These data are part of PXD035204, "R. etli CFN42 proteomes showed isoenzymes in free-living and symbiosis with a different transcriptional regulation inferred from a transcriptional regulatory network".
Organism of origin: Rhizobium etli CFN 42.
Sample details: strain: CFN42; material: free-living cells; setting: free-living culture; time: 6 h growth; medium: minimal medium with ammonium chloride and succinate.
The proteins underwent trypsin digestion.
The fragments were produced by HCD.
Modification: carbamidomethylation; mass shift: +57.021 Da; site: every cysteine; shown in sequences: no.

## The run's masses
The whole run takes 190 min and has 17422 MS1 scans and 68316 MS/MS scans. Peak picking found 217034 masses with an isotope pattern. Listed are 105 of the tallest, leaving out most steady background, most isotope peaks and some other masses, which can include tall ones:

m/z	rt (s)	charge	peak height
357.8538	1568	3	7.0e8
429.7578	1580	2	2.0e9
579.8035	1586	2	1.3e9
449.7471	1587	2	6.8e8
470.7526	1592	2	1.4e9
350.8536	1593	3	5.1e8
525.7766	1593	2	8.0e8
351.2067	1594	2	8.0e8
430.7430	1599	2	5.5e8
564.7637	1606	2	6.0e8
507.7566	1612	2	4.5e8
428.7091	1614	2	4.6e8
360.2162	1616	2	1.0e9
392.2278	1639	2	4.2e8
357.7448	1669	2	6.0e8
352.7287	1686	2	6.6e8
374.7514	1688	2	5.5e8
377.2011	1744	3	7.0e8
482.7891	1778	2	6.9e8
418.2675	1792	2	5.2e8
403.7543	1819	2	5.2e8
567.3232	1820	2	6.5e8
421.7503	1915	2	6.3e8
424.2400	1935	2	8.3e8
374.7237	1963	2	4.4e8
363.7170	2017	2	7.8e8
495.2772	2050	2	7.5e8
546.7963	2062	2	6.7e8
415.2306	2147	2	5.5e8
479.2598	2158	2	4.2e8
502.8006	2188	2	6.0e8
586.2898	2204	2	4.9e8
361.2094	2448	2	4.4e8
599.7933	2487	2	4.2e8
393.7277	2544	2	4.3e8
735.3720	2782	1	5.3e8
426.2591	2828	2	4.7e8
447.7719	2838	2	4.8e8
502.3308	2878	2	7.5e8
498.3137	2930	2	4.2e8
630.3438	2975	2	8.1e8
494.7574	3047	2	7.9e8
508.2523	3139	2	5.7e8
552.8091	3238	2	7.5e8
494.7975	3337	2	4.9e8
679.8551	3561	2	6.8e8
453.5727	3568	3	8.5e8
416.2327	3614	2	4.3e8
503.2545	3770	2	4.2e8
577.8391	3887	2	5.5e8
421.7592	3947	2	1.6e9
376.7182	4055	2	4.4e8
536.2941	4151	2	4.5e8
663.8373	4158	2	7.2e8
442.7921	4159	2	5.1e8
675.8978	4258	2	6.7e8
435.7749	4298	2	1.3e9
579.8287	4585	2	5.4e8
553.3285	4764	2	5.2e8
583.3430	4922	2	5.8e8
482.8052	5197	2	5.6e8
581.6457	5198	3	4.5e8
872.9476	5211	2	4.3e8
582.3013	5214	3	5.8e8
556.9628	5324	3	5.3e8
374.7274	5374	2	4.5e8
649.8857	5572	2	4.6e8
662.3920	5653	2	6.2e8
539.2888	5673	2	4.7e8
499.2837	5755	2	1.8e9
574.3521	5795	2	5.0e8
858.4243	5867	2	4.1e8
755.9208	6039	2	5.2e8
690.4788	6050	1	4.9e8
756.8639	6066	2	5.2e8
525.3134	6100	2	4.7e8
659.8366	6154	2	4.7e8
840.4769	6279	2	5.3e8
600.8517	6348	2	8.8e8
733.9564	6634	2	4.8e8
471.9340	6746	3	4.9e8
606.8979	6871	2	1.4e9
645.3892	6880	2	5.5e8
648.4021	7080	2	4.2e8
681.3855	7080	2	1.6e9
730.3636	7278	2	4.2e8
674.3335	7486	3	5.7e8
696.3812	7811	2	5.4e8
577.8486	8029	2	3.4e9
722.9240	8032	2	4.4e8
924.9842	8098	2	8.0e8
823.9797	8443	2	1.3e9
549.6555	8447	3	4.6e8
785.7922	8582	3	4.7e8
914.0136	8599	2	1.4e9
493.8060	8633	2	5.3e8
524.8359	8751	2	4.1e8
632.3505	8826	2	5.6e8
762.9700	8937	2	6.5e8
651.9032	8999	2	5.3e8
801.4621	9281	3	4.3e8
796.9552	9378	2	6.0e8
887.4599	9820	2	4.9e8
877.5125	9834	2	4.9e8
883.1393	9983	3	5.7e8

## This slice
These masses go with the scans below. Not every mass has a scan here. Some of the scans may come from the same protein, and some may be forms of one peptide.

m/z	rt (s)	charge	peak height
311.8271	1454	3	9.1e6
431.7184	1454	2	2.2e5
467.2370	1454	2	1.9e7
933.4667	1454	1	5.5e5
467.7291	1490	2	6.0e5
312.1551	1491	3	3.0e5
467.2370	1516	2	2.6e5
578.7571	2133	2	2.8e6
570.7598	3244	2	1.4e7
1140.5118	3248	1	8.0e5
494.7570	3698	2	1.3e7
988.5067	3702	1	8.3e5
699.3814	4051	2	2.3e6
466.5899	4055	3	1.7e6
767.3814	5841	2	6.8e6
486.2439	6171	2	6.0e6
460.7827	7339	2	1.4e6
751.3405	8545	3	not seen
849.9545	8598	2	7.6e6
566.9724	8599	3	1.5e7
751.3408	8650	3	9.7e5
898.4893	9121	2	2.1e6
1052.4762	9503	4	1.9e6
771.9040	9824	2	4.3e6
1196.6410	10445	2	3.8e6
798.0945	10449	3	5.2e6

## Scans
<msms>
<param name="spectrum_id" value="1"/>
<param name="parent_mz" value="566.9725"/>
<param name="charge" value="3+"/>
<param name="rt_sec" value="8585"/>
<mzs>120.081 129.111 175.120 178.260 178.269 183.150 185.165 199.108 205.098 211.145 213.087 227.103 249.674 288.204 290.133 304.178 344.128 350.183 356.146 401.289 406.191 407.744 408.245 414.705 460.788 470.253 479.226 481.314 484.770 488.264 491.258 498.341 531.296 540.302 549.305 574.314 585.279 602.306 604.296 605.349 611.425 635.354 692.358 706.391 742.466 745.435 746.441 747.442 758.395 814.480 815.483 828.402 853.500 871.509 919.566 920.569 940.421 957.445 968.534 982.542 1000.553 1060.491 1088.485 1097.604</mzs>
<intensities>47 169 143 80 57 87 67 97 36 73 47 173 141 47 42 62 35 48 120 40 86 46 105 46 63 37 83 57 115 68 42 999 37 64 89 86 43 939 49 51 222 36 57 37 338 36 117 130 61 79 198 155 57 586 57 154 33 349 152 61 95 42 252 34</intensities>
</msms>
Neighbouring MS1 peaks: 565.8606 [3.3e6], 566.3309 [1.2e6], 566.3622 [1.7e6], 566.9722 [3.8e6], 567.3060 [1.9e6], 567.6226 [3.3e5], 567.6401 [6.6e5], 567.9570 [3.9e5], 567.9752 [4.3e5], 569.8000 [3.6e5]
Fragment assignments: y(1) +R 175.120, y(2) +L 288.204, y(3) +I 401.289, y(4) +P 498.341, y(4)++ 249.674, y(5) +L 611.425, y(6) +M 742.466, y(7) +E 871.509, y(8) +E 1000.553, y(9) +P 1097.604, y(9)++ 549.305, b(2) +RF 304.178, b(4) +PS 488.264, b(5) +N 602.306, b(6)++ +P 350.183, b(7) +E 828.402, b(7)++ 414.705, b(8) +E 957.445, b(8)++ 479.226, b(9) +M 1088.485, y(4)-NH3 481.314, y(7)-H2O 853.500, y(8)-H2O 982.542, y(9)-H2O++ 540.302, b(4)-H2O 470.253, b(5)-NH3 585.279, b(7)-NH3++ 406.191, b(8)-NH3 940.421, a(5) 574.314, a(9) 1060.491, internal LP-CO 183.150, internal PE-CO 199.108, internal LP 211.145, internal PE 227.103, internal PEE 356.146, Imm-F 120.081
Peptide: RFPSNPEEMLPILR [99%]
Source protein: Myo-inositol catabolism protein (iolE, Q2KAJ0)

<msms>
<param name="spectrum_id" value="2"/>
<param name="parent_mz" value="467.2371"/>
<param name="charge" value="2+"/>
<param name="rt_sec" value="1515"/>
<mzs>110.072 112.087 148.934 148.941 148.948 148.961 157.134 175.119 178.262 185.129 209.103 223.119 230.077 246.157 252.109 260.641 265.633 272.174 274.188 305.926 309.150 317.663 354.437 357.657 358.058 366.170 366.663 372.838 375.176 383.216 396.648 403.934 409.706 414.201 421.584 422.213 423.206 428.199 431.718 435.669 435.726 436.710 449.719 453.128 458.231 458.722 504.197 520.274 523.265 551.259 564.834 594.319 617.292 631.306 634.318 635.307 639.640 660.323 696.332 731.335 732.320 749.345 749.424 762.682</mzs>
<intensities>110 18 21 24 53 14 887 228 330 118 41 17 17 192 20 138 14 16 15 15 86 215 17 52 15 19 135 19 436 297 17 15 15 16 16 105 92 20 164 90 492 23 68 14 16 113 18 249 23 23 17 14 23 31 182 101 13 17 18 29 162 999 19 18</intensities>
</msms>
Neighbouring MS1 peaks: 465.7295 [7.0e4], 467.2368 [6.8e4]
Fragment assignments: y(1) +R 175.119, y(2) +A 246.157, y(3) +H 383.216, y(4) +H 520.274, y(4)++ 260.641, y(5) +N 634.318, y(5)++ 317.663, y(6) +D 749.345, y(6)++ 375.176, y(7)++ +I 431.718, b(2) +AI 185.129, b(4) +DN 414.201, b(5) +H 551.259, y(5)-NH3 617.292, y(5)-NH3++ 309.150, y(6)-H2O 731.335, y(6)-NH3 732.320, y(6)-H2O++ 366.170, y(6)-NH3++ 366.663, y(7)-NH3++ 423.206, a(2) 157.134, a(5) 523.265, prec-H2O++ 458.231, prec-NH3++ 458.722, internal HA 209.103, internal DN 230.077, internal NH 252.109, internal DNHH 504.197, Imm-H 110.072, Imm-R-NH3 112.087
Peptide: AIDNHHAR [99%]
Source protein: Myo-inositol catabolism protein (iolE, Q2KAJ0)

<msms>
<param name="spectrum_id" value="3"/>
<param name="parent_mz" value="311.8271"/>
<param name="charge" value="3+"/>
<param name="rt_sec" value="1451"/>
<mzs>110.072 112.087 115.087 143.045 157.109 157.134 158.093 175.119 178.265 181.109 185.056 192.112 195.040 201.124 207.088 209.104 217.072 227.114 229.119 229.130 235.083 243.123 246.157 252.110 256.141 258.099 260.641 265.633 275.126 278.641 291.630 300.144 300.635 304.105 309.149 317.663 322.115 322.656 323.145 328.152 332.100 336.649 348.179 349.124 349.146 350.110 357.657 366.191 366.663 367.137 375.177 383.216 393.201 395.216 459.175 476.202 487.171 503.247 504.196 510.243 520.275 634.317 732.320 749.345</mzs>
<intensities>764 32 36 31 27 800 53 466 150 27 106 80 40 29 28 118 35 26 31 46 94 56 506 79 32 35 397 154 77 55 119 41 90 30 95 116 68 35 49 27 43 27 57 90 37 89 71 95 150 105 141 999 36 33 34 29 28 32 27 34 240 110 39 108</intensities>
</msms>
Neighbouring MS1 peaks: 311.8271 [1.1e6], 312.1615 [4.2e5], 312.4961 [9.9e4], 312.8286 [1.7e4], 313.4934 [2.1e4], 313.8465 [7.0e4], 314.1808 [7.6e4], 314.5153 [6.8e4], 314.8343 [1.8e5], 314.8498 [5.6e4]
Same neutral mass as scan 2, at another charge. Shared peaks include that scan's y(2), y(3), y(4), y(4)++, y(5), y(5)++, y(6) and y(6)++.
Fragment assignments: y(1) +R 175.119, y(2) +A 246.157, y(3) +H 383.216, y(3)++ 192.112, y(4) +H 520.275, y(4)++ 260.641, y(5) +N 634.317, y(5)++ 317.663, y(6) +D 749.345, y(6)++ 375.177, y(1)-H2O 157.109, y(1)-NH3 158.093, y(2)-NH3 229.130, y(3)-NH3 366.191, y(4)-NH3 503.247, y(5)-NH3++ 309.149, y(6)-NH3 732.320, y(6)-NH3++ 366.663, a(2) 157.134, internal HA-CO 181.109, internal ID-CO 201.124, internal HA 209.104, internal ID 229.119, internal NH 252.110, internal HH 275.126, internal DNH 367.137, internal DNHH 504.196, Imm-H 110.072, Imm-R-NH3 112.087
Peptide: AIDNHHAR [99%]
Source protein: Myo-inositol catabolism protein (iolE, Q2KAJ0)

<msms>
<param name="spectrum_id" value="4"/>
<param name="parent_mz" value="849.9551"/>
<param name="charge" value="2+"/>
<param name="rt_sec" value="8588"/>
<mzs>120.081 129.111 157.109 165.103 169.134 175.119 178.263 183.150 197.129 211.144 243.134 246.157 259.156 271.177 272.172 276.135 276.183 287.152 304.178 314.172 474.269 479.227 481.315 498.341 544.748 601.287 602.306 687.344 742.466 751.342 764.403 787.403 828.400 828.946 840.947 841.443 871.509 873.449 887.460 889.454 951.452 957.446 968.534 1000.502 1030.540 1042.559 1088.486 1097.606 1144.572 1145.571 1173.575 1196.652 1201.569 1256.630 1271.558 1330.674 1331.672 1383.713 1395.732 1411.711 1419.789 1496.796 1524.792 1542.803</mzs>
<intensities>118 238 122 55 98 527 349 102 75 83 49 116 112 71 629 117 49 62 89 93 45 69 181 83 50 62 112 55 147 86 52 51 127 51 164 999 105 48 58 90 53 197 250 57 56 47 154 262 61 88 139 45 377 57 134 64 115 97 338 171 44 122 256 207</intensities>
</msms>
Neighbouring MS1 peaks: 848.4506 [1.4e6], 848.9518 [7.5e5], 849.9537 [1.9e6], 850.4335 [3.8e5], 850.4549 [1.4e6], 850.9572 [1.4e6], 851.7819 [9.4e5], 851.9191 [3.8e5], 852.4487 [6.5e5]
Same neutral mass as scan 1, at another charge and at about the same time. Recurring here: scan 1's b(8), b(8)++, b(9), y(1), y(4), y(6), y(7) and y(9).
Fragment assignments: y(1) +R 175.119, y(4) +PIL 498.341, y(6) +ML 742.466, y(7) +E 871.509, y(9) +PE 1097.606, y(12) +PSN 1395.732, y(13) +F 1542.803, b(2) +RF 304.178, b(5) +PSN 602.306, b(7) +PE 828.400, b(8) +E 957.446, b(8)++ 479.227, b(9) +M 1088.486, b(9)++ 544.748, b(10) +L 1201.569, b(10)++ 601.287, b(12) +PI 1411.711, b(13) +L 1524.792, y(1)-H2O 157.109, y(2)-NH3 271.177, y(4)-NH3 481.315, b(2)-NH3 287.152, a(2) 276.183, a(10) 1173.575, a(12) 1383.713, a(13) 1496.796, prec-H2O++ 840.947, prec-NH3++ 841.443, internal LP-CO 183.150, internal LP 211.144, Imm-F 120.081
Peptide: RFPSNPEEMLPILR [99%]
Source protein: Myo-inositol catabolism protein (iolE, Q2KAJ0)

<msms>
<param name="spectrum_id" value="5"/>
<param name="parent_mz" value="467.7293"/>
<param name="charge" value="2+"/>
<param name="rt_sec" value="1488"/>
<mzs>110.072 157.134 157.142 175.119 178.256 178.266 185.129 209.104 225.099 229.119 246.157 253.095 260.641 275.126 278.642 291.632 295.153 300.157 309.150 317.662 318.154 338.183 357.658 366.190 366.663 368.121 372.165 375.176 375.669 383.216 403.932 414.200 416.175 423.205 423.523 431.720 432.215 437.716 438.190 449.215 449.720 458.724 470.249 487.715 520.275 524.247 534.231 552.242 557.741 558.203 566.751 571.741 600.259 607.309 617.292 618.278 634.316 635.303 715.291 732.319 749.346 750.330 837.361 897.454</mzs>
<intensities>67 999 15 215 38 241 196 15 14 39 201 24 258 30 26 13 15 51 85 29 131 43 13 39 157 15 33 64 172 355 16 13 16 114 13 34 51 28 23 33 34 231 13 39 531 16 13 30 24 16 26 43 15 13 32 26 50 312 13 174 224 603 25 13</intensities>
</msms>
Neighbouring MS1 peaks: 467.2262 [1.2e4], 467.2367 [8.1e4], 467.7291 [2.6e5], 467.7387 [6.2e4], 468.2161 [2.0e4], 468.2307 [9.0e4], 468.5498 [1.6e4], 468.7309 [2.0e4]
Against scan 2, the neutral mass is about 0.98 Da heavier. Shared peaks include that scan's b(2), y(1), y(2), y(3), y(4) and y(4)++. Shifted by that mass, divided by the ion's charge: that scan's b(5) to 552.242, y(5) to 635.303, y(5)++ to 318.154, y(6) to 750.330, y(6)++ to 375.669.
Fragment assignments: y(1) +R 175.119, y(2) +A 246.157, y(3) +H 383.216, y(4) +H 520.275, y(4)++ 260.641, y(5) +N[+0.9840] 635.303, y(5)++ 318.154, y(6) +D 750.330, y(6)++ 375.669, y(7)++ +I 432.215, b(2) +AI 185.129, b(3) +D 300.157, b(5) +N[+0.9840]H 552.242, y(3)-NH3 366.190, y(5)-NH3 618.278, y(6)-H2O 732.319, y(6)-H2O++ 366.663, y(7)-H2O++ 423.205, b(5)-H2O 534.231, a(2) 157.134, a(5) 524.247, prec-H2O++ 458.724, internal HA 209.104, internal N[+0.9840]H-CO 225.099, internal ID 229.119, internal N[+0.9840]H 253.095, internal HH 275.126, internal DN[+0.9840]H 368.121, Imm-H 110.072
Peptide: AIDN[+0.9840]HHAR [99%]
Source protein: Myo-inositol catabolism protein (iolE, Q2KAJ0)

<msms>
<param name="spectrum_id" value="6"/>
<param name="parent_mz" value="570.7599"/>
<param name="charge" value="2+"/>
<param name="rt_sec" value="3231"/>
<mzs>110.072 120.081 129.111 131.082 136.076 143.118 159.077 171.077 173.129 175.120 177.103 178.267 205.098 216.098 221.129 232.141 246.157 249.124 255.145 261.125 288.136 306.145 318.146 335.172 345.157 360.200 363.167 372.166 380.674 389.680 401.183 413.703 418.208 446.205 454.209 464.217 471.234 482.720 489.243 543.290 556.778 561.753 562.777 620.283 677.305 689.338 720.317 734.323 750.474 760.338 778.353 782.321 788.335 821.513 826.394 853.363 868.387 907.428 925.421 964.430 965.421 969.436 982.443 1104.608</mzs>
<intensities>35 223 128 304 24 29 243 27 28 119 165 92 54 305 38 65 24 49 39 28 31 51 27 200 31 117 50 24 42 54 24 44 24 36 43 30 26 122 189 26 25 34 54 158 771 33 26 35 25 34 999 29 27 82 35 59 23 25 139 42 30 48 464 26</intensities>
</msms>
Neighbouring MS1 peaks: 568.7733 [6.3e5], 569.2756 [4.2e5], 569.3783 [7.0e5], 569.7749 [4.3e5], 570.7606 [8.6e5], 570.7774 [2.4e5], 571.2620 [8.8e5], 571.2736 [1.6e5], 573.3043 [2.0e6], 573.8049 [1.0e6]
Fragment assignments: y(1) +R 175.120, y(2) +G 232.141, y(3) +Q 360.200, y(4) +E 489.243, y(5) +M 620.283, y(6) +G 677.305, y(7) +T 778.353, y(7)++ 389.680, y(8) +F 925.421, y(9) +G 982.443, b(2) +SA 159.077, b(3) +G 216.098, b(4) +F 363.167, b(5) +T 464.217, y(4)-H2O 471.234, y(7)-H2O 760.338, y(7)-H2O++ 380.674, y(8)-H2O++ 454.209, y(9)-H2O 964.430, y(9)-NH3 965.421, y(9)-H2O++ 482.720, b(4)-H2O 345.157, b(5)-H2O 446.205, a(2) 131.082, a(4) 335.172, prec-H2O++ 561.753, internal GF-CO 177.103, internal GF 205.098, internal FT-CO 221.129, internal FT 249.124, internal GFT-H2O 288.136, internal GFT 306.145, Imm-F 120.081
Peptide: SAGFTGMEQGR [99%]
Source protein: Myo-inositol catabolism protein (iolE, Q2KAJ0)

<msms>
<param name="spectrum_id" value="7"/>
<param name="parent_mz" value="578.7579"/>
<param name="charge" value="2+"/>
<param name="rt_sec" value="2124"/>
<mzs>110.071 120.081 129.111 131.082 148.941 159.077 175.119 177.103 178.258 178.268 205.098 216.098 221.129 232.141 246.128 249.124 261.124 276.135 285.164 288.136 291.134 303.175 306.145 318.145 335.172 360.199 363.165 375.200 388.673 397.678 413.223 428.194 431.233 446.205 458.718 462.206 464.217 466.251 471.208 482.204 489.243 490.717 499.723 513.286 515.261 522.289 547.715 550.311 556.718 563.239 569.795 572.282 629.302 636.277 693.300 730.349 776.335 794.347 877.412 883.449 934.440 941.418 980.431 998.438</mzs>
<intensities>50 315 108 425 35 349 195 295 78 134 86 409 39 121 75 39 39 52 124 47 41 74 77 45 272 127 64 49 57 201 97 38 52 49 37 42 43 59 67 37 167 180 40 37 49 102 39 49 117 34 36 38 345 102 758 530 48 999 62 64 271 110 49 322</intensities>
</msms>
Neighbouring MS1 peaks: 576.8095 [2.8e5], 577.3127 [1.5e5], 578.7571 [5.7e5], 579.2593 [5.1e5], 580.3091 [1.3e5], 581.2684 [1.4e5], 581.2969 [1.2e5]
Compared with scan 6, this peptide measures about 16.00 Da heavier. Shared peaks include that scan's b(2), b(3), b(4), b(5), y(1), y(2), y(3) and y(4). Shifted by that mass, divided by the ion's charge: that scan's y(5) to 636.277, y(6) to 693.300, y(7) to 794.347, y(7)++ to 397.678, y(8) to 941.418.
Fragment assignments: y(1) +R 175.119, y(2) +G 232.141, y(3) +Q 360.199, y(4) +E 489.243, y(5) +M[+15.9949] 636.277, y(6) +G 693.300, y(7) +T 794.347, y(7)++ 397.678, y(8) +F 941.418, y(8)++ 471.208, y(9) +G 998.438, y(9)++ 499.723, b(2) +SA 159.077, b(3) +G 216.098, b(4) +F 363.165, b(5) +T 464.217, y(5)-CH4SO 572.282, y(6)-CH4SO 629.302, y(7)-CH4SO 730.349, y(7)-H2O 776.335, y(7)-H2O++ 388.673, y(8)-CH4SO 877.412, y(8)-H2O++ 462.206, y(9)-CH4SO 934.440, y(9)-H2O 980.431, y(9)-H2O++ 490.717, b(5)-H2O 446.205, a(2) 131.082, a(4) 335.172, internal GF-CO 177.103, internal GF 205.098, internal FT-CO 221.129, internal FT 249.124, internal AGF 276.135, internal GFT-H2O 288.136, internal GFT 306.145, Imm-F 120.081
Peptide: SAGFTGM[+15.9949]EQGR [99%]
Source protein: Myo-inositol catabolism protein (iolE, Q2KAJ0)

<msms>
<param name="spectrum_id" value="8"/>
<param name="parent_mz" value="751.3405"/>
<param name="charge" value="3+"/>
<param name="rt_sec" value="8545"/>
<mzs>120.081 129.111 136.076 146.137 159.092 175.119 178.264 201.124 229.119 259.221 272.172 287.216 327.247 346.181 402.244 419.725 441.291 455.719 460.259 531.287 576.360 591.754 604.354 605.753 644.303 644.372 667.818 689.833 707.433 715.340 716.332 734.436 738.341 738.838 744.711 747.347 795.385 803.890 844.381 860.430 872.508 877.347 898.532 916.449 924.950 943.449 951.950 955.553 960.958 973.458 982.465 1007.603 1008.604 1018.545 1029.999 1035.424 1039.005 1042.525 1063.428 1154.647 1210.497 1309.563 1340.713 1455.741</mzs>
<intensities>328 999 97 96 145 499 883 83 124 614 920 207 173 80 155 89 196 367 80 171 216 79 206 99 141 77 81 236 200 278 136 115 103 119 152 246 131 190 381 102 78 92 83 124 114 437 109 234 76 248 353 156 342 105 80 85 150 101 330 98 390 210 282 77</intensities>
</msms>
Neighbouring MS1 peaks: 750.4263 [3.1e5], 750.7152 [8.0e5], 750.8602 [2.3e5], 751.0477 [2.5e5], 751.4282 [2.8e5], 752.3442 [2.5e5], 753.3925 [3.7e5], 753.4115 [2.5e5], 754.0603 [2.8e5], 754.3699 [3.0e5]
Fragment assignments: y(1) +R 175.119, y(2) +P 272.172, y(5) +EQD 644.303, y(6) +A 715.340, y(7) +E 844.381, y(8) +V 943.449, y(9) +V 1042.525, b(8) 877.347, b(9) +W 1063.428, b(10) +F 1210.497, b(10)++ 605.753, b(11) +V 1309.563, Imm-F 120.081, Imm-Y 136.076, Imm-W 159.092
Peptide: FADHGYEGWFVVEAEQDPR [99%]
Source protein: Myo-inositol catabolism protein (iolE, Q2KAJ0)

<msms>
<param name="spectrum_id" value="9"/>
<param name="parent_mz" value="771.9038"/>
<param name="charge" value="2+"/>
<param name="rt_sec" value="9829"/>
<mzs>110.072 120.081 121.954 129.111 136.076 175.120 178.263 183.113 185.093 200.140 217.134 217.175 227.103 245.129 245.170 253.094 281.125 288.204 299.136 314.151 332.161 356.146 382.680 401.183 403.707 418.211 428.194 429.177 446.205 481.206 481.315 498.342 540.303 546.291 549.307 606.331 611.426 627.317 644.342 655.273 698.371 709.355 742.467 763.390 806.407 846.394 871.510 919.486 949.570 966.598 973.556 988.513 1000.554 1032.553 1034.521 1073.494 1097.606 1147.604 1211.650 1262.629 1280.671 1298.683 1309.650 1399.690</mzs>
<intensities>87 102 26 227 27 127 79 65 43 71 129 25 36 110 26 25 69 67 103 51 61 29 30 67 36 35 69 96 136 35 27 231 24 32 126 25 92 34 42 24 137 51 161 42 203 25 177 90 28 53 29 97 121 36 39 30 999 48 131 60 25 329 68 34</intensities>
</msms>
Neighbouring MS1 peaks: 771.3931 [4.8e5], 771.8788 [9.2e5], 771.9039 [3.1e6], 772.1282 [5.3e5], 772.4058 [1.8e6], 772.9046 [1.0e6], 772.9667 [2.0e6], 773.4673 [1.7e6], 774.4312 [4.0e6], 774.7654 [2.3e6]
Relative to scan 4, the neutral mass is about 156.10 Da lighter. Shared peaks include that scan's y(1), y(4), y(6), y(7) and y(9). Moved by the same mass: scan 4's b(5) to 446.205 (b(4) here).
Fragment assignments: y(1) +R 175.120, y(2) +L 288.204, y(4) +PI 498.342, y(5) +L 611.426, y(6) +M 742.467, y(7) +E 871.510, y(8) +E 1000.554, y(9) +P 1097.606, y(9)++ 549.307, y(10) +N 1211.650, y(10)++ 606.331, y(11) +S 1298.683, y(12)++ +P 698.371, b(2) +FP 245.129, b(3) +S 332.161, b(4) +N 446.205, y(4)-NH3 481.315, y(9)-H2O++ 540.303, y(11)-H2O 1280.671, b(3)-H2O 314.151, b(4)-H2O 428.194, b(4)-NH3 429.177, b(6)-NH3 655.273, a(2) 217.134, a(4) 418.211, prec-NH3++ 763.390, internal PS 185.093, internal PE 227.103, internal PSN-H2O 281.125, internal PSN 299.136, internal PEE 356.146, Imm-F 120.081
Peptide: FPSNPEEMLPILR [99%]
Source protein: Myo-inositol catabolism protein (iolE, Q2KAJ0)

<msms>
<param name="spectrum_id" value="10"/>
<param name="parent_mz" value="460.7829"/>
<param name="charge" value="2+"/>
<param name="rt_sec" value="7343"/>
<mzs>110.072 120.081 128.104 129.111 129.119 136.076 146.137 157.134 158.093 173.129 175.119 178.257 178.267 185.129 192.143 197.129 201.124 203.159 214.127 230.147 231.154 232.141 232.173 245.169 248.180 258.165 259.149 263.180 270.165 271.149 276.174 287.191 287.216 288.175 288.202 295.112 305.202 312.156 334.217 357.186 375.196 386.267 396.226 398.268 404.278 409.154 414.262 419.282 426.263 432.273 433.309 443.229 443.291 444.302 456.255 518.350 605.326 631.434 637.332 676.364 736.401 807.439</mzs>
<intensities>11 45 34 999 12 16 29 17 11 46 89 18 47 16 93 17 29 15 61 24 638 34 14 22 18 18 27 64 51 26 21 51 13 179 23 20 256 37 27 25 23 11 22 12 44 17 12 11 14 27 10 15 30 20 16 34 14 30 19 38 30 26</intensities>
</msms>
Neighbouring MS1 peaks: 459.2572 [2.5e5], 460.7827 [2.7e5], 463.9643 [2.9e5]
Fragment assignments: no ion series assigned
Peptide: unassigned

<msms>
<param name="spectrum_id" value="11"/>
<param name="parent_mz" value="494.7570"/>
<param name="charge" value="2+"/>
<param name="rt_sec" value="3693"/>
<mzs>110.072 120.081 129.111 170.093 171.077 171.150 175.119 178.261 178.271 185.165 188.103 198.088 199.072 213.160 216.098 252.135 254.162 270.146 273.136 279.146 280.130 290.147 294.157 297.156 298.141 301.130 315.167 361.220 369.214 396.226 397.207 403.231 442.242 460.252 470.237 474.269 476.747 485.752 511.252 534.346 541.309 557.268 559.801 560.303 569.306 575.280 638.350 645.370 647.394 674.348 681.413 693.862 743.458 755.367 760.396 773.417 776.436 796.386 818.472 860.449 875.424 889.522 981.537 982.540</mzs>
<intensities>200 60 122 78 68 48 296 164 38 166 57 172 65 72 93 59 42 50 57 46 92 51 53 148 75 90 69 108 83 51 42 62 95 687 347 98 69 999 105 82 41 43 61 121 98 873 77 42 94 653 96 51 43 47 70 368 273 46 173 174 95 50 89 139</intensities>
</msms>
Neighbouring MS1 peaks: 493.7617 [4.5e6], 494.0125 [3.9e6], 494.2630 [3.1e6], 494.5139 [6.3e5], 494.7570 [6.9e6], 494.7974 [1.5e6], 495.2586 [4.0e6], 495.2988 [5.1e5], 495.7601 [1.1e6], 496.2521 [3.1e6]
Fragment assignments: y(1) +R 175.119, y(2) +D 290.147, y(3) +L 403.231, y(4) +G 460.252, y(5) +D 575.280, y(6) +V 674.348, y(7) +V 773.417, y(8) +S 860.449, b(2) +QS 216.098, b(3) +V 315.167, y(4)-H2O 442.242, y(5)-H2O 557.268, b(2)-H2O 198.088, b(2)-NH3 199.072, b(3)-H2O 297.156, b(3)-NH3 298.141, b(4)-H2O 396.226, b(4)-NH3 397.207, b(5)-H2O 511.252, b(8)-H2O 796.386, a(2) 188.103, prec-H2O++ 485.752
Peptide: QSVVDGLDR [99%]
Source protein: Myo-inositol catabolism protein (iolE, Q2KAJ0)

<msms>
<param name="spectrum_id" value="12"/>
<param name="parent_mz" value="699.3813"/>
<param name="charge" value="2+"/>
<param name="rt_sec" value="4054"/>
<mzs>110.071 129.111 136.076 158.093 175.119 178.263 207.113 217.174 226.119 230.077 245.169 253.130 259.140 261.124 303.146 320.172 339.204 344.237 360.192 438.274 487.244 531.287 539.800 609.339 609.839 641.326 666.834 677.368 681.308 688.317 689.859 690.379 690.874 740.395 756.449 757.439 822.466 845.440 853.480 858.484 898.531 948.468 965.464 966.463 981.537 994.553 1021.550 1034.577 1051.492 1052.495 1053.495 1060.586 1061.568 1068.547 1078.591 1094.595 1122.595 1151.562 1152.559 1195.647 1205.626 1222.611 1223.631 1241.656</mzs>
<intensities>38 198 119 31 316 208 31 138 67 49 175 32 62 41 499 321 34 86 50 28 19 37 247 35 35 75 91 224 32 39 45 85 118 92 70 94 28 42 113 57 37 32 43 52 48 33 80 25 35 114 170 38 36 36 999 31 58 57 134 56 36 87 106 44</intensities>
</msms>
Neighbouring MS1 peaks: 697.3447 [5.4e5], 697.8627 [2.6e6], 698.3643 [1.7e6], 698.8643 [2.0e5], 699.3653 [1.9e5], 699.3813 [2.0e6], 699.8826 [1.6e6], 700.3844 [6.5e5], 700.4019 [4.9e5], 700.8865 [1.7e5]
Fragment assignments: y(1) +R 175.119, y(5) 641.326, y(6) +V 740.395, y(7) +L 853.480, y(8) +Q 981.537, y(9) +P 1078.591, y(9)++ 539.800, b(2) +YR 320.172, b(6) 757.439, b(7) +T 858.484, b(8) +Y 1021.550, b(9) +T 1122.595, y(1)-NH3 158.093, y(2)-NH3 259.140, y(3)-NH3 360.192, y(9)-H2O 1060.586, y(9)-NH3 1061.568, y(9)-NH3++ 531.287, y(10)-NH3++ 609.339, b(2)-NH3 303.146, b(10)-H2O 1205.626, a(9) 1094.595, prec-H2O++ 690.379, prec-NH3++ 690.874, internal PQ 226.119, internal PQL 339.204, internal PQLV 438.274, Imm-Y 136.076, y(10)-NH3++ isotope 609.839
Peptide: YRPQLVTYTTR [99%]
Source protein: Hypothetical conserved protein (RHE_CH01077, Q2KBA1)

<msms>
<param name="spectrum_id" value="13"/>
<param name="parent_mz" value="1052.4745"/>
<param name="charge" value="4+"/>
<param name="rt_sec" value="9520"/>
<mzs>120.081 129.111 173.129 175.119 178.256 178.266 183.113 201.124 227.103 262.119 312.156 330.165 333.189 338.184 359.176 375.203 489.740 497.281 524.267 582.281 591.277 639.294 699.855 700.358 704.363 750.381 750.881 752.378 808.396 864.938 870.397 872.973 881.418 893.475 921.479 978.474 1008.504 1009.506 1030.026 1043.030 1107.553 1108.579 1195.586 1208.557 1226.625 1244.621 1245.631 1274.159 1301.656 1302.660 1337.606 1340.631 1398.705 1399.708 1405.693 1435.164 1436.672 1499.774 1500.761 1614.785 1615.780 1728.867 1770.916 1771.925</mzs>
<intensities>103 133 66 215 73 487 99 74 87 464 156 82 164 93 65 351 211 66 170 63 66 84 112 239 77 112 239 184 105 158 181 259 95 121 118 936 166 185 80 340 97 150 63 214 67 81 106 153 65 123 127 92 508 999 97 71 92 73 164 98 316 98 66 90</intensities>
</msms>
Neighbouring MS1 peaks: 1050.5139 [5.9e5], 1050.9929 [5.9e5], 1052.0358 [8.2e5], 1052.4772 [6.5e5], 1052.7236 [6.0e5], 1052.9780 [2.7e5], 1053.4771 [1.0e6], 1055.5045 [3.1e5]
Fragment assignments: y(1) +R 175.119, y(4) +AFM 524.267, y(5) +D 639.294, y(6) +L 752.378, y(7) +E 881.418, y(8) +P 978.474, y(8)++ 489.740, y(10) +TE 1208.557, y(11) +E 1337.606, y(12) +V 1436.672, y(23)++ 1340.631, b(2) +VT 201.124, b(3) +E 330.165, b(2)-H2O 183.113, b(3)-H2O 312.156, a(2) 173.129, Imm-F 120.081
Peptide: VTEFGEWCAEQGMPLSYHHHMAAVVETEPELDAFMR via the M+2 peak [90%]
Source protein: Myo-inositol catabolism protein (iolE, Q2KAJ0)

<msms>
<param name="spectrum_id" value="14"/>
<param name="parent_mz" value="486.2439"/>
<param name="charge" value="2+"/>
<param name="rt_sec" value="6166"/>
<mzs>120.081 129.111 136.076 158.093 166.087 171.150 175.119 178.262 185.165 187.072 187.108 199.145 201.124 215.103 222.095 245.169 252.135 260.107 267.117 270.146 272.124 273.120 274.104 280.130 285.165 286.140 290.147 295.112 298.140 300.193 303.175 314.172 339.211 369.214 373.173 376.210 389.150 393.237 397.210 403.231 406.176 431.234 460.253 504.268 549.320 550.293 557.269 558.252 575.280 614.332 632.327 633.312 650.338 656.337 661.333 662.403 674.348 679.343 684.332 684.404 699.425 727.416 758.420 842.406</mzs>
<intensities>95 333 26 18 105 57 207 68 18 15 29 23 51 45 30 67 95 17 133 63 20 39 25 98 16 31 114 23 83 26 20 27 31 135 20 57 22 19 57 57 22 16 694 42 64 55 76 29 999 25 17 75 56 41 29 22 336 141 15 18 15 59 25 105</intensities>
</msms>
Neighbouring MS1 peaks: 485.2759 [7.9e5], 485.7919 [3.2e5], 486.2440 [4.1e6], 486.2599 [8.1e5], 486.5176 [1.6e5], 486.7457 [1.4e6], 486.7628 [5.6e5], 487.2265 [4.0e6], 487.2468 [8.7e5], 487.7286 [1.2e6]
Against scan 11, this peptide measures about 17.03 Da lighter. Recurring here: that scan's y(1), y(2), y(3), y(4), y(5) and y(6). Moved by the same mass: that scan's b(3) to 298.140.
Fragment assignments: y(1) +R 175.119, y(2) +D 290.147, y(3) +L 403.231, y(4) +G 460.253, y(5) +D 575.280, y(6) +V 674.348, b(3) +[-17.0265]-QSV 298.140, b(4) +V 397.210, y(1)-NH3 158.093, y(2)-NH3 273.120, y(5)-H2O 557.269, y(5)-NH3 558.252, y(6)-H2O 656.337, b(3)-H2O 280.130, a(3) 270.146, a(4) 369.214, internal VV-CO 171.150, internal SV 187.108, internal VV 199.145, internal VD 215.103, internal VDG 272.124, internal DGL 286.140, internal VVD 314.172
Peptide: [-17.0265]-QSVVDGLDR [99%]
Source protein: Myo-inositol catabolism protein (iolE, Q2KAJ0)

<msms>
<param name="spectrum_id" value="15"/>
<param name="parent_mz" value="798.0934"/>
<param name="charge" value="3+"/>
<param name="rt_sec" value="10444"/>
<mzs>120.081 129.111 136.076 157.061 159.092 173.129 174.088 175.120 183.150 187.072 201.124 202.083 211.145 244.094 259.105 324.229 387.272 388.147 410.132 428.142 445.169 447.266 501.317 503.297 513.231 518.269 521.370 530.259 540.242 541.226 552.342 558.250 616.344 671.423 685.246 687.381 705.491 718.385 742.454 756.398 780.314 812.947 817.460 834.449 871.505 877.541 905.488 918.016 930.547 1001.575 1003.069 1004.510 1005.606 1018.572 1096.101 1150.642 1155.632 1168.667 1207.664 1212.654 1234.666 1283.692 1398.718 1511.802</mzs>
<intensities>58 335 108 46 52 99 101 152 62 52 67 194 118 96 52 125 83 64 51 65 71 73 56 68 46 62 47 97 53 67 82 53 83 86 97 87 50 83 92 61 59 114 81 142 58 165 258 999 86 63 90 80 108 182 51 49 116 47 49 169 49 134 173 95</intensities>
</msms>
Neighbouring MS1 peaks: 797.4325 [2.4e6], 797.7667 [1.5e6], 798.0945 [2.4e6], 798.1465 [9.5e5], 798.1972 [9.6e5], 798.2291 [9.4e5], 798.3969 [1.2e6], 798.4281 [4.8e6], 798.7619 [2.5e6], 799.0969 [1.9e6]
Fragment assignments: y(1) +R 175.120, y(3) +VL 387.272, y(6) +GGD 616.344, y(7) +A 687.381, y(8) +F 834.449, y(9) +A 905.488, y(10) +L 1018.572, y(11) +H 1155.632, y(12) +G 1212.654, y(13) +A 1283.692, y(14) +D 1398.718, y(15) +L 1511.802, y(15)++ 756.398, y(16)++ +L 812.947, y(18)++ +PL 918.016, y(20)++ +GI 1003.069, y(22)++ +GE 1096.101, b(2) +NS 202.083, b(3) +G 259.105, b(4) +E 388.147, b(5) +G 445.169, b(6) +I 558.250, b(5)-NH3 428.142, b(6)-H2O 540.242, b(6)-NH3 541.226, a(2) 174.088, a(6) 530.259, internal IP-CO 183.150, internal GE 187.072, internal IP 211.145, internal GEG 244.094, internal IPL 324.229, internal PLLLD 552.342, Imm-F 120.081
Peptide: NSGEGIPLLLDAGHLAFAGGDVLR [99%]
Source protein: Myo-inositol catabolism protein (iolE, Q2KAJ0)

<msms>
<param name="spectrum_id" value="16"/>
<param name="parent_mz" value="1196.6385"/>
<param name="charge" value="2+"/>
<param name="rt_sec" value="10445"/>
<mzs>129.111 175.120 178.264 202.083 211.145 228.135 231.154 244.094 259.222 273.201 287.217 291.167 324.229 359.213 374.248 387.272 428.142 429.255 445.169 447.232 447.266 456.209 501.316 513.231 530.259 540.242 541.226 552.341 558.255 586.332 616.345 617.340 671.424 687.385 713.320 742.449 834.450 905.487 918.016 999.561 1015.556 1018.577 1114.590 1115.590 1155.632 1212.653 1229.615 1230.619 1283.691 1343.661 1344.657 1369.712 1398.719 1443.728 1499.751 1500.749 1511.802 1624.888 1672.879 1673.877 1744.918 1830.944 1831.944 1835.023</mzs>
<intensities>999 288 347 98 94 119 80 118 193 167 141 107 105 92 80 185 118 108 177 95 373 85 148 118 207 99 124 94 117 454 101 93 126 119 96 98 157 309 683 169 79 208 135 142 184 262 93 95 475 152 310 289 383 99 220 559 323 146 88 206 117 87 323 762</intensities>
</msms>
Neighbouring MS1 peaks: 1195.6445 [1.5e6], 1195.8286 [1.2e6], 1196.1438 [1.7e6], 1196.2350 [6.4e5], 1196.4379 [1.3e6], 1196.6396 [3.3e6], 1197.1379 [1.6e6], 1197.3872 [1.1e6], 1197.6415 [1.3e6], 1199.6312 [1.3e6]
Same neutral mass as scan 15, at another charge and at about the same time. The peaks in common include scan 15's y(9), y(10), y(11), y(12), y(13), y(14), y(15) and y(18)++.
Fragment assignments: y(1) +R 175.120, y(3) +VL 387.272, y(6) +GGD 616.345, y(7) +A 687.385, y(8) +F 834.450, y(9) +A 905.487, y(10) +L 1018.577, y(11) +H 1155.632, y(12) +G 1212.653, y(13) +A 1283.691, y(14) +D 1398.719, y(15) +L 1511.802, y(16) +L 1624.888, y(18) +PL 1835.023, y(18)++ 918.016, b(2) +NS 202.083, b(5) +GEG 445.169, b(6) +I 558.255, b(5)-NH3 428.142, b(6)-H2O 540.242, b(6)-NH3 541.226, a(6) 530.259, internal IP 211.145, internal GEG 244.094, internal IPL 324.229, internal PLLLD 552.341
Peptide: NSGEGIPLLLDAGHLAFAGGDVLR [99%]
Source protein: Myo-inositol catabolism protein (iolE, Q2KAJ0)

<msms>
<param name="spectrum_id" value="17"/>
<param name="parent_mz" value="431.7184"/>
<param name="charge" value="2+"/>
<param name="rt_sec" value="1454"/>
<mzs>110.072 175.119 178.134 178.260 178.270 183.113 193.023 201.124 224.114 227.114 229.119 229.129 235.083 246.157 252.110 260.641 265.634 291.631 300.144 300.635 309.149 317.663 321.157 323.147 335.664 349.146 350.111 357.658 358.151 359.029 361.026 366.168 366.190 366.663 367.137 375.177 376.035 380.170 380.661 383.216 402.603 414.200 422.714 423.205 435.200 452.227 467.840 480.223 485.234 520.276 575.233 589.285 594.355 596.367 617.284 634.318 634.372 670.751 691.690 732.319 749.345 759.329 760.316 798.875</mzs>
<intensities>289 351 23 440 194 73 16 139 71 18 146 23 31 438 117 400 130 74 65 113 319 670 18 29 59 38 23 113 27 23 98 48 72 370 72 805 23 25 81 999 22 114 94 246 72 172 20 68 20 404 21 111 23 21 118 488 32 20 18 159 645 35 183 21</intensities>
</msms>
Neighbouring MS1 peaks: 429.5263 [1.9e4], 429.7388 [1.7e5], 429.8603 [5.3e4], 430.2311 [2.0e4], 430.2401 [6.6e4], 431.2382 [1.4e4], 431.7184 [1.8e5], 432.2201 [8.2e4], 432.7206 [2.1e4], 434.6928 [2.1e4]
Compared with scan 3, this peptide measures about 71.04 Da lighter. The two peak together, so the shorter may have broken off the longer in the ion source. The peaks in common include scan 3's y(2), y(3), y(4), y(4)++, y(5), y(5)++, y(6) and y(6)++.
Fragment assignments: y(1) +R 175.119, y(2) +A 246.157, y(3) +H 383.216, y(4) +H 520.276, y(4)++ 260.641, y(5) +N 634.318, y(5)++ 317.663, y(6) +D 749.345, y(6)++ 375.177, b(2) +ID 229.119, b(4) +NH 480.223, b(5) +H 617.284, y(2)-NH3 229.129, y(3)-NH3 366.190, y(6)-NH3 732.319, y(6)-H2O++ 366.168, y(6)-NH3++ 366.663, a(2) 201.124, a(4) 452.227, a(5) 589.285, prec-H2O++ 422.714, prec-NH3++ 423.205, internal NH-CO 224.114, internal NH 252.110, internal DNH 367.137, Imm-H 110.072
Peptide: IDNHHAR [99%]
Source protein: Myo-inositol catabolism protein (iolE, Q2KAJ0)

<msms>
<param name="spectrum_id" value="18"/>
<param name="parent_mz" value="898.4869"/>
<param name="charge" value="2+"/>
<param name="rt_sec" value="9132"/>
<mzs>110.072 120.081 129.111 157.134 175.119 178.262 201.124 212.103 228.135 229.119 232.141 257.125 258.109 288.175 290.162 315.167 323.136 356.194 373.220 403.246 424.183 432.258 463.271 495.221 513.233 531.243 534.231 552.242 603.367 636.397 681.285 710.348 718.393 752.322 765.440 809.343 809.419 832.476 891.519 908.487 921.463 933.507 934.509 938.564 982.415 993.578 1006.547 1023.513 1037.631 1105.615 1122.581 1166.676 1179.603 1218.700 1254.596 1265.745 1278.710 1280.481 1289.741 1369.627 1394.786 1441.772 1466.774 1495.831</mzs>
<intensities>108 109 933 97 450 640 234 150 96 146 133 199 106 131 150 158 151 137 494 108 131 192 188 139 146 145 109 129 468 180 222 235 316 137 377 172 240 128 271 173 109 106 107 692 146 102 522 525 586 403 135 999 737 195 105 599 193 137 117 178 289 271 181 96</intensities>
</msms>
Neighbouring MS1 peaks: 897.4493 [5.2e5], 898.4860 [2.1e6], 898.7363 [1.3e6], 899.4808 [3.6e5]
Fragment assignments: no ion series assigned
Peptide: no confident match

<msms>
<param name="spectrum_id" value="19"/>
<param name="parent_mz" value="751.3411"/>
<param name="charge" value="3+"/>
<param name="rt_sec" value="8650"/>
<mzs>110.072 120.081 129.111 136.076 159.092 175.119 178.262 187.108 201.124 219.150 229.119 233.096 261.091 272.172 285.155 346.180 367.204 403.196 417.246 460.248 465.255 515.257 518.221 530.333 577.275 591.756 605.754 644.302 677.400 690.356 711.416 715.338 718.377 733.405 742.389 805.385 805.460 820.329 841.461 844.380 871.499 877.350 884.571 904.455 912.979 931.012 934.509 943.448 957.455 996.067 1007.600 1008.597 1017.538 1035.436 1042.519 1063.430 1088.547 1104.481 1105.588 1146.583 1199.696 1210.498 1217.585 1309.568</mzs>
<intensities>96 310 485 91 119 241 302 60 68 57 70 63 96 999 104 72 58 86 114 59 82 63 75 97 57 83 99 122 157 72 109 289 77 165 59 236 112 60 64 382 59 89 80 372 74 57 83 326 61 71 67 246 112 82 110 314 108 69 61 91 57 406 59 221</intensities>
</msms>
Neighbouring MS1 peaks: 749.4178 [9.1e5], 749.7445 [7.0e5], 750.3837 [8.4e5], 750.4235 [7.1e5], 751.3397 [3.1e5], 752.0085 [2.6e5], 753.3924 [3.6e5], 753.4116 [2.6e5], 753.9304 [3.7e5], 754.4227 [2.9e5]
The same precursor as scan 8, but 2 min later. Shared peaks include that scan's b(11), y(1), y(2), y(5), y(6), y(7), y(8) and y(9).
Fragment assignments: y(1) +R 175.119, y(2) +P 272.172, y(4) +QD 515.257, y(5) +E 644.302, y(6) +A 715.338, y(7) +E 844.380, y(8) +V 943.448, y(9) +V 1042.519, b(7) 820.329, b(8) +G 877.350, b(9) +W 1063.430, b(10) +F 1210.498, b(10)++ 605.754, b(11) +V 1309.568, a(9) 1035.436, internal VE-CO 201.124, internal VE 229.119, Imm-H 110.072, Imm-F 120.081, Imm-Y 136.076, Imm-W 159.092
Peptide: FADHGYEGWFVVEAEQDPR [99%]
Source protein: Myo-inositol catabolism protein (iolE, Q2KAJ0)

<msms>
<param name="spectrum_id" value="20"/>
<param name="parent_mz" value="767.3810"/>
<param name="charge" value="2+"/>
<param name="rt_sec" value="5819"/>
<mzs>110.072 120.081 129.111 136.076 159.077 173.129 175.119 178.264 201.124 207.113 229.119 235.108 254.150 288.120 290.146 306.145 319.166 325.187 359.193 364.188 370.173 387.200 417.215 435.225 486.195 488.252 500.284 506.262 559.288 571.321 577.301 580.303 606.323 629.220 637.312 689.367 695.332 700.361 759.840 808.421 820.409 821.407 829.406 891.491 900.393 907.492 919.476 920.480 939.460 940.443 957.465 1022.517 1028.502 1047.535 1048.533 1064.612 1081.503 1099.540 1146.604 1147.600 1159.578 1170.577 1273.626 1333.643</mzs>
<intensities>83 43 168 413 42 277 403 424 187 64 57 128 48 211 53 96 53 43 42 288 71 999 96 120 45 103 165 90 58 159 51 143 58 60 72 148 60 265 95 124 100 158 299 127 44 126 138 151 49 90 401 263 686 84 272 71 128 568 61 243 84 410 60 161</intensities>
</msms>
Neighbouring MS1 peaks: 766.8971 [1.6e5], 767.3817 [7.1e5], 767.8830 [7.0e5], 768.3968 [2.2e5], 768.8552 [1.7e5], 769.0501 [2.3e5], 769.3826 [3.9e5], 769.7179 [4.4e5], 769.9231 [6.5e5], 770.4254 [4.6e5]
Fragment assignments: y(1) +R 175.119, y(2) +D 290.146, y(3) +P 387.200, y(4) +I 500.284, y(5) +A 571.321, y(6) +E 700.361, y(7) +E 829.406, y(8) +Q 957.465, y(9) +A 1028.502, y(10) +A 1099.540, y(11) +A 1170.577, y(12) +Y 1333.643, b(2) +SL 201.124, b(3) +Y 364.188, b(4) +A 435.225, b(5) +A 506.262, b(6) +A 577.301, y(3)-NH3 370.173, y(8)-H2O 939.460, y(8)-NH3 940.443, b(4)-H2O 417.215, b(5)-H2O 488.252, b(6)-H2O 559.288, a(2) 173.129, internal YA-CO 207.113, internal YA 235.108, internal YAA 306.145, Imm-Y 136.076
Peptide: SLYAAAQEEAIPDR [99%]
Source protein: Hypothetical conserved protein (RHE_CH03274, Q2K548)

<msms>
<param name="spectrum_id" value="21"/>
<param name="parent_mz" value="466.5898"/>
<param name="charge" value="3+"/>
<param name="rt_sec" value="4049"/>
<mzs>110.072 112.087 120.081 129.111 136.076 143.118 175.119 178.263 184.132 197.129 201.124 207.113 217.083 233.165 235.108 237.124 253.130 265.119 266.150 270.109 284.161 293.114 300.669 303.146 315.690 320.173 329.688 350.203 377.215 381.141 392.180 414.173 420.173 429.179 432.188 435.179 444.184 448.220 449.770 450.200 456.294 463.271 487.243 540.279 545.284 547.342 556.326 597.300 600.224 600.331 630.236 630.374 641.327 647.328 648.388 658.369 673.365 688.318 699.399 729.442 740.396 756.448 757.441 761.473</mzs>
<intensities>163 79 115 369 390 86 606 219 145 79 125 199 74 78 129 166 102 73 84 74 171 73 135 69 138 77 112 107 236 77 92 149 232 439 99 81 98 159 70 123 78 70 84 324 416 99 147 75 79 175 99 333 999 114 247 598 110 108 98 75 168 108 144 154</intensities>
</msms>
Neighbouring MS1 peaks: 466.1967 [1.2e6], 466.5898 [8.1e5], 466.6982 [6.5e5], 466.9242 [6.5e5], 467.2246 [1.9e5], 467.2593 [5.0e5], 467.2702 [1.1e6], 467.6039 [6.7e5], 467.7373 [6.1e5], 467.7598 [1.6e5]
The same neutral mass as scan 12, at another charge and at about the same time. Recurring here: that scan's b(2), b(6), y(1), y(5) and y(6).
Fragment assignments: y(1) +R 175.119, y(3) +TT 377.215, y(4) +Y 540.279, y(5) +T 641.327, y(6) +V 740.396, b(2) +YR 320.173, b(4) +PQ 545.284, b(5) +L 658.369, b(5)++ 329.688, b(6) +V 757.441, b(2)-NH3 303.146, a(5) 630.374, a(6) 729.442, Imm-R-NH3 112.087, Imm-Y 136.076
Peptide: YRPQLVTYTTR [99%]
Source protein: Hypothetical conserved protein (RHE_CH01077, Q2KBA1)

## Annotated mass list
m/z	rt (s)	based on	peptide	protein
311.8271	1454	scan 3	AIDNHHAR	iolE
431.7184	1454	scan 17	IDNHHAR	iolE
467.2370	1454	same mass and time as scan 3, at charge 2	AIDNHHAR	iolE
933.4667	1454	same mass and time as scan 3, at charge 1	AIDNHHAR	iolE
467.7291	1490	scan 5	AIDN[+0.9840]HHAR	iolE
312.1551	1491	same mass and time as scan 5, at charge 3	AIDN[+0.9840]HHAR	iolE
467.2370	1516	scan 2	AIDNHHAR	iolE
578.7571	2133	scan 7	SAGFTGM[+15.9949]EQGR	iolE
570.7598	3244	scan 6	SAGFTGMEQGR	iolE
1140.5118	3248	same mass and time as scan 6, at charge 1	SAGFTGMEQGR	iolE
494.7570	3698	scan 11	QSVVDGLDR	iolE
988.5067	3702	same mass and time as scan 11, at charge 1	QSVVDGLDR	iolE
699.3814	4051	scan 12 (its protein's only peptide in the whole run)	YRPQLVTYTTR	Hypothetical conserved protein (Q2KBA1) (rests on one peptide)
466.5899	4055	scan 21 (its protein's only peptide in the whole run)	YRPQLVTYTTR	Hypothetical conserved protein (Q2KBA1) (rests on one peptide)
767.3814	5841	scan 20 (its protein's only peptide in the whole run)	SLYAAAQEEAIPDR	Hypothetical conserved protein (Q2K548) (rests on one peptide)
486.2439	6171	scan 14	[-17.0265]-QSVVDGLDR	iolE
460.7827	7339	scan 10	not assigned	-
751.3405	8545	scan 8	FADHGYEGWFVVEAEQDPR	iolE
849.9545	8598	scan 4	RFPSNPEEMLPILR	iolE
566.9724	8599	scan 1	RFPSNPEEMLPILR	iolE
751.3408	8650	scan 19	FADHGYEGWFVVEAEQDPR	iolE
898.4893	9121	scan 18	not assigned	-
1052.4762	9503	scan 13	VTEFGEWCAEQGMPLSYHHHMAAVVETEPELDAFMR via the M+2 peak	iolE
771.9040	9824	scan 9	FPSNPEEMLPILR	iolE
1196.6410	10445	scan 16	NSGEGIPLLLDAGHLAFAGGDVLR	iolE
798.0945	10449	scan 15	NSGEGIPLLLDAGHLAFAGGDVLR	iolE

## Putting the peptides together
- Scans 1, 2, 3, 4, 5, 6, 7, 8, 9, 11, 13, 14, 15, 16, 17 and 19: 9 peptides of Myo-inositol catabolism protein (iolE, Q2KAJ0). These scans cover residues 35-59, 136-203, 214-222 and 253-271 of its 305 residues.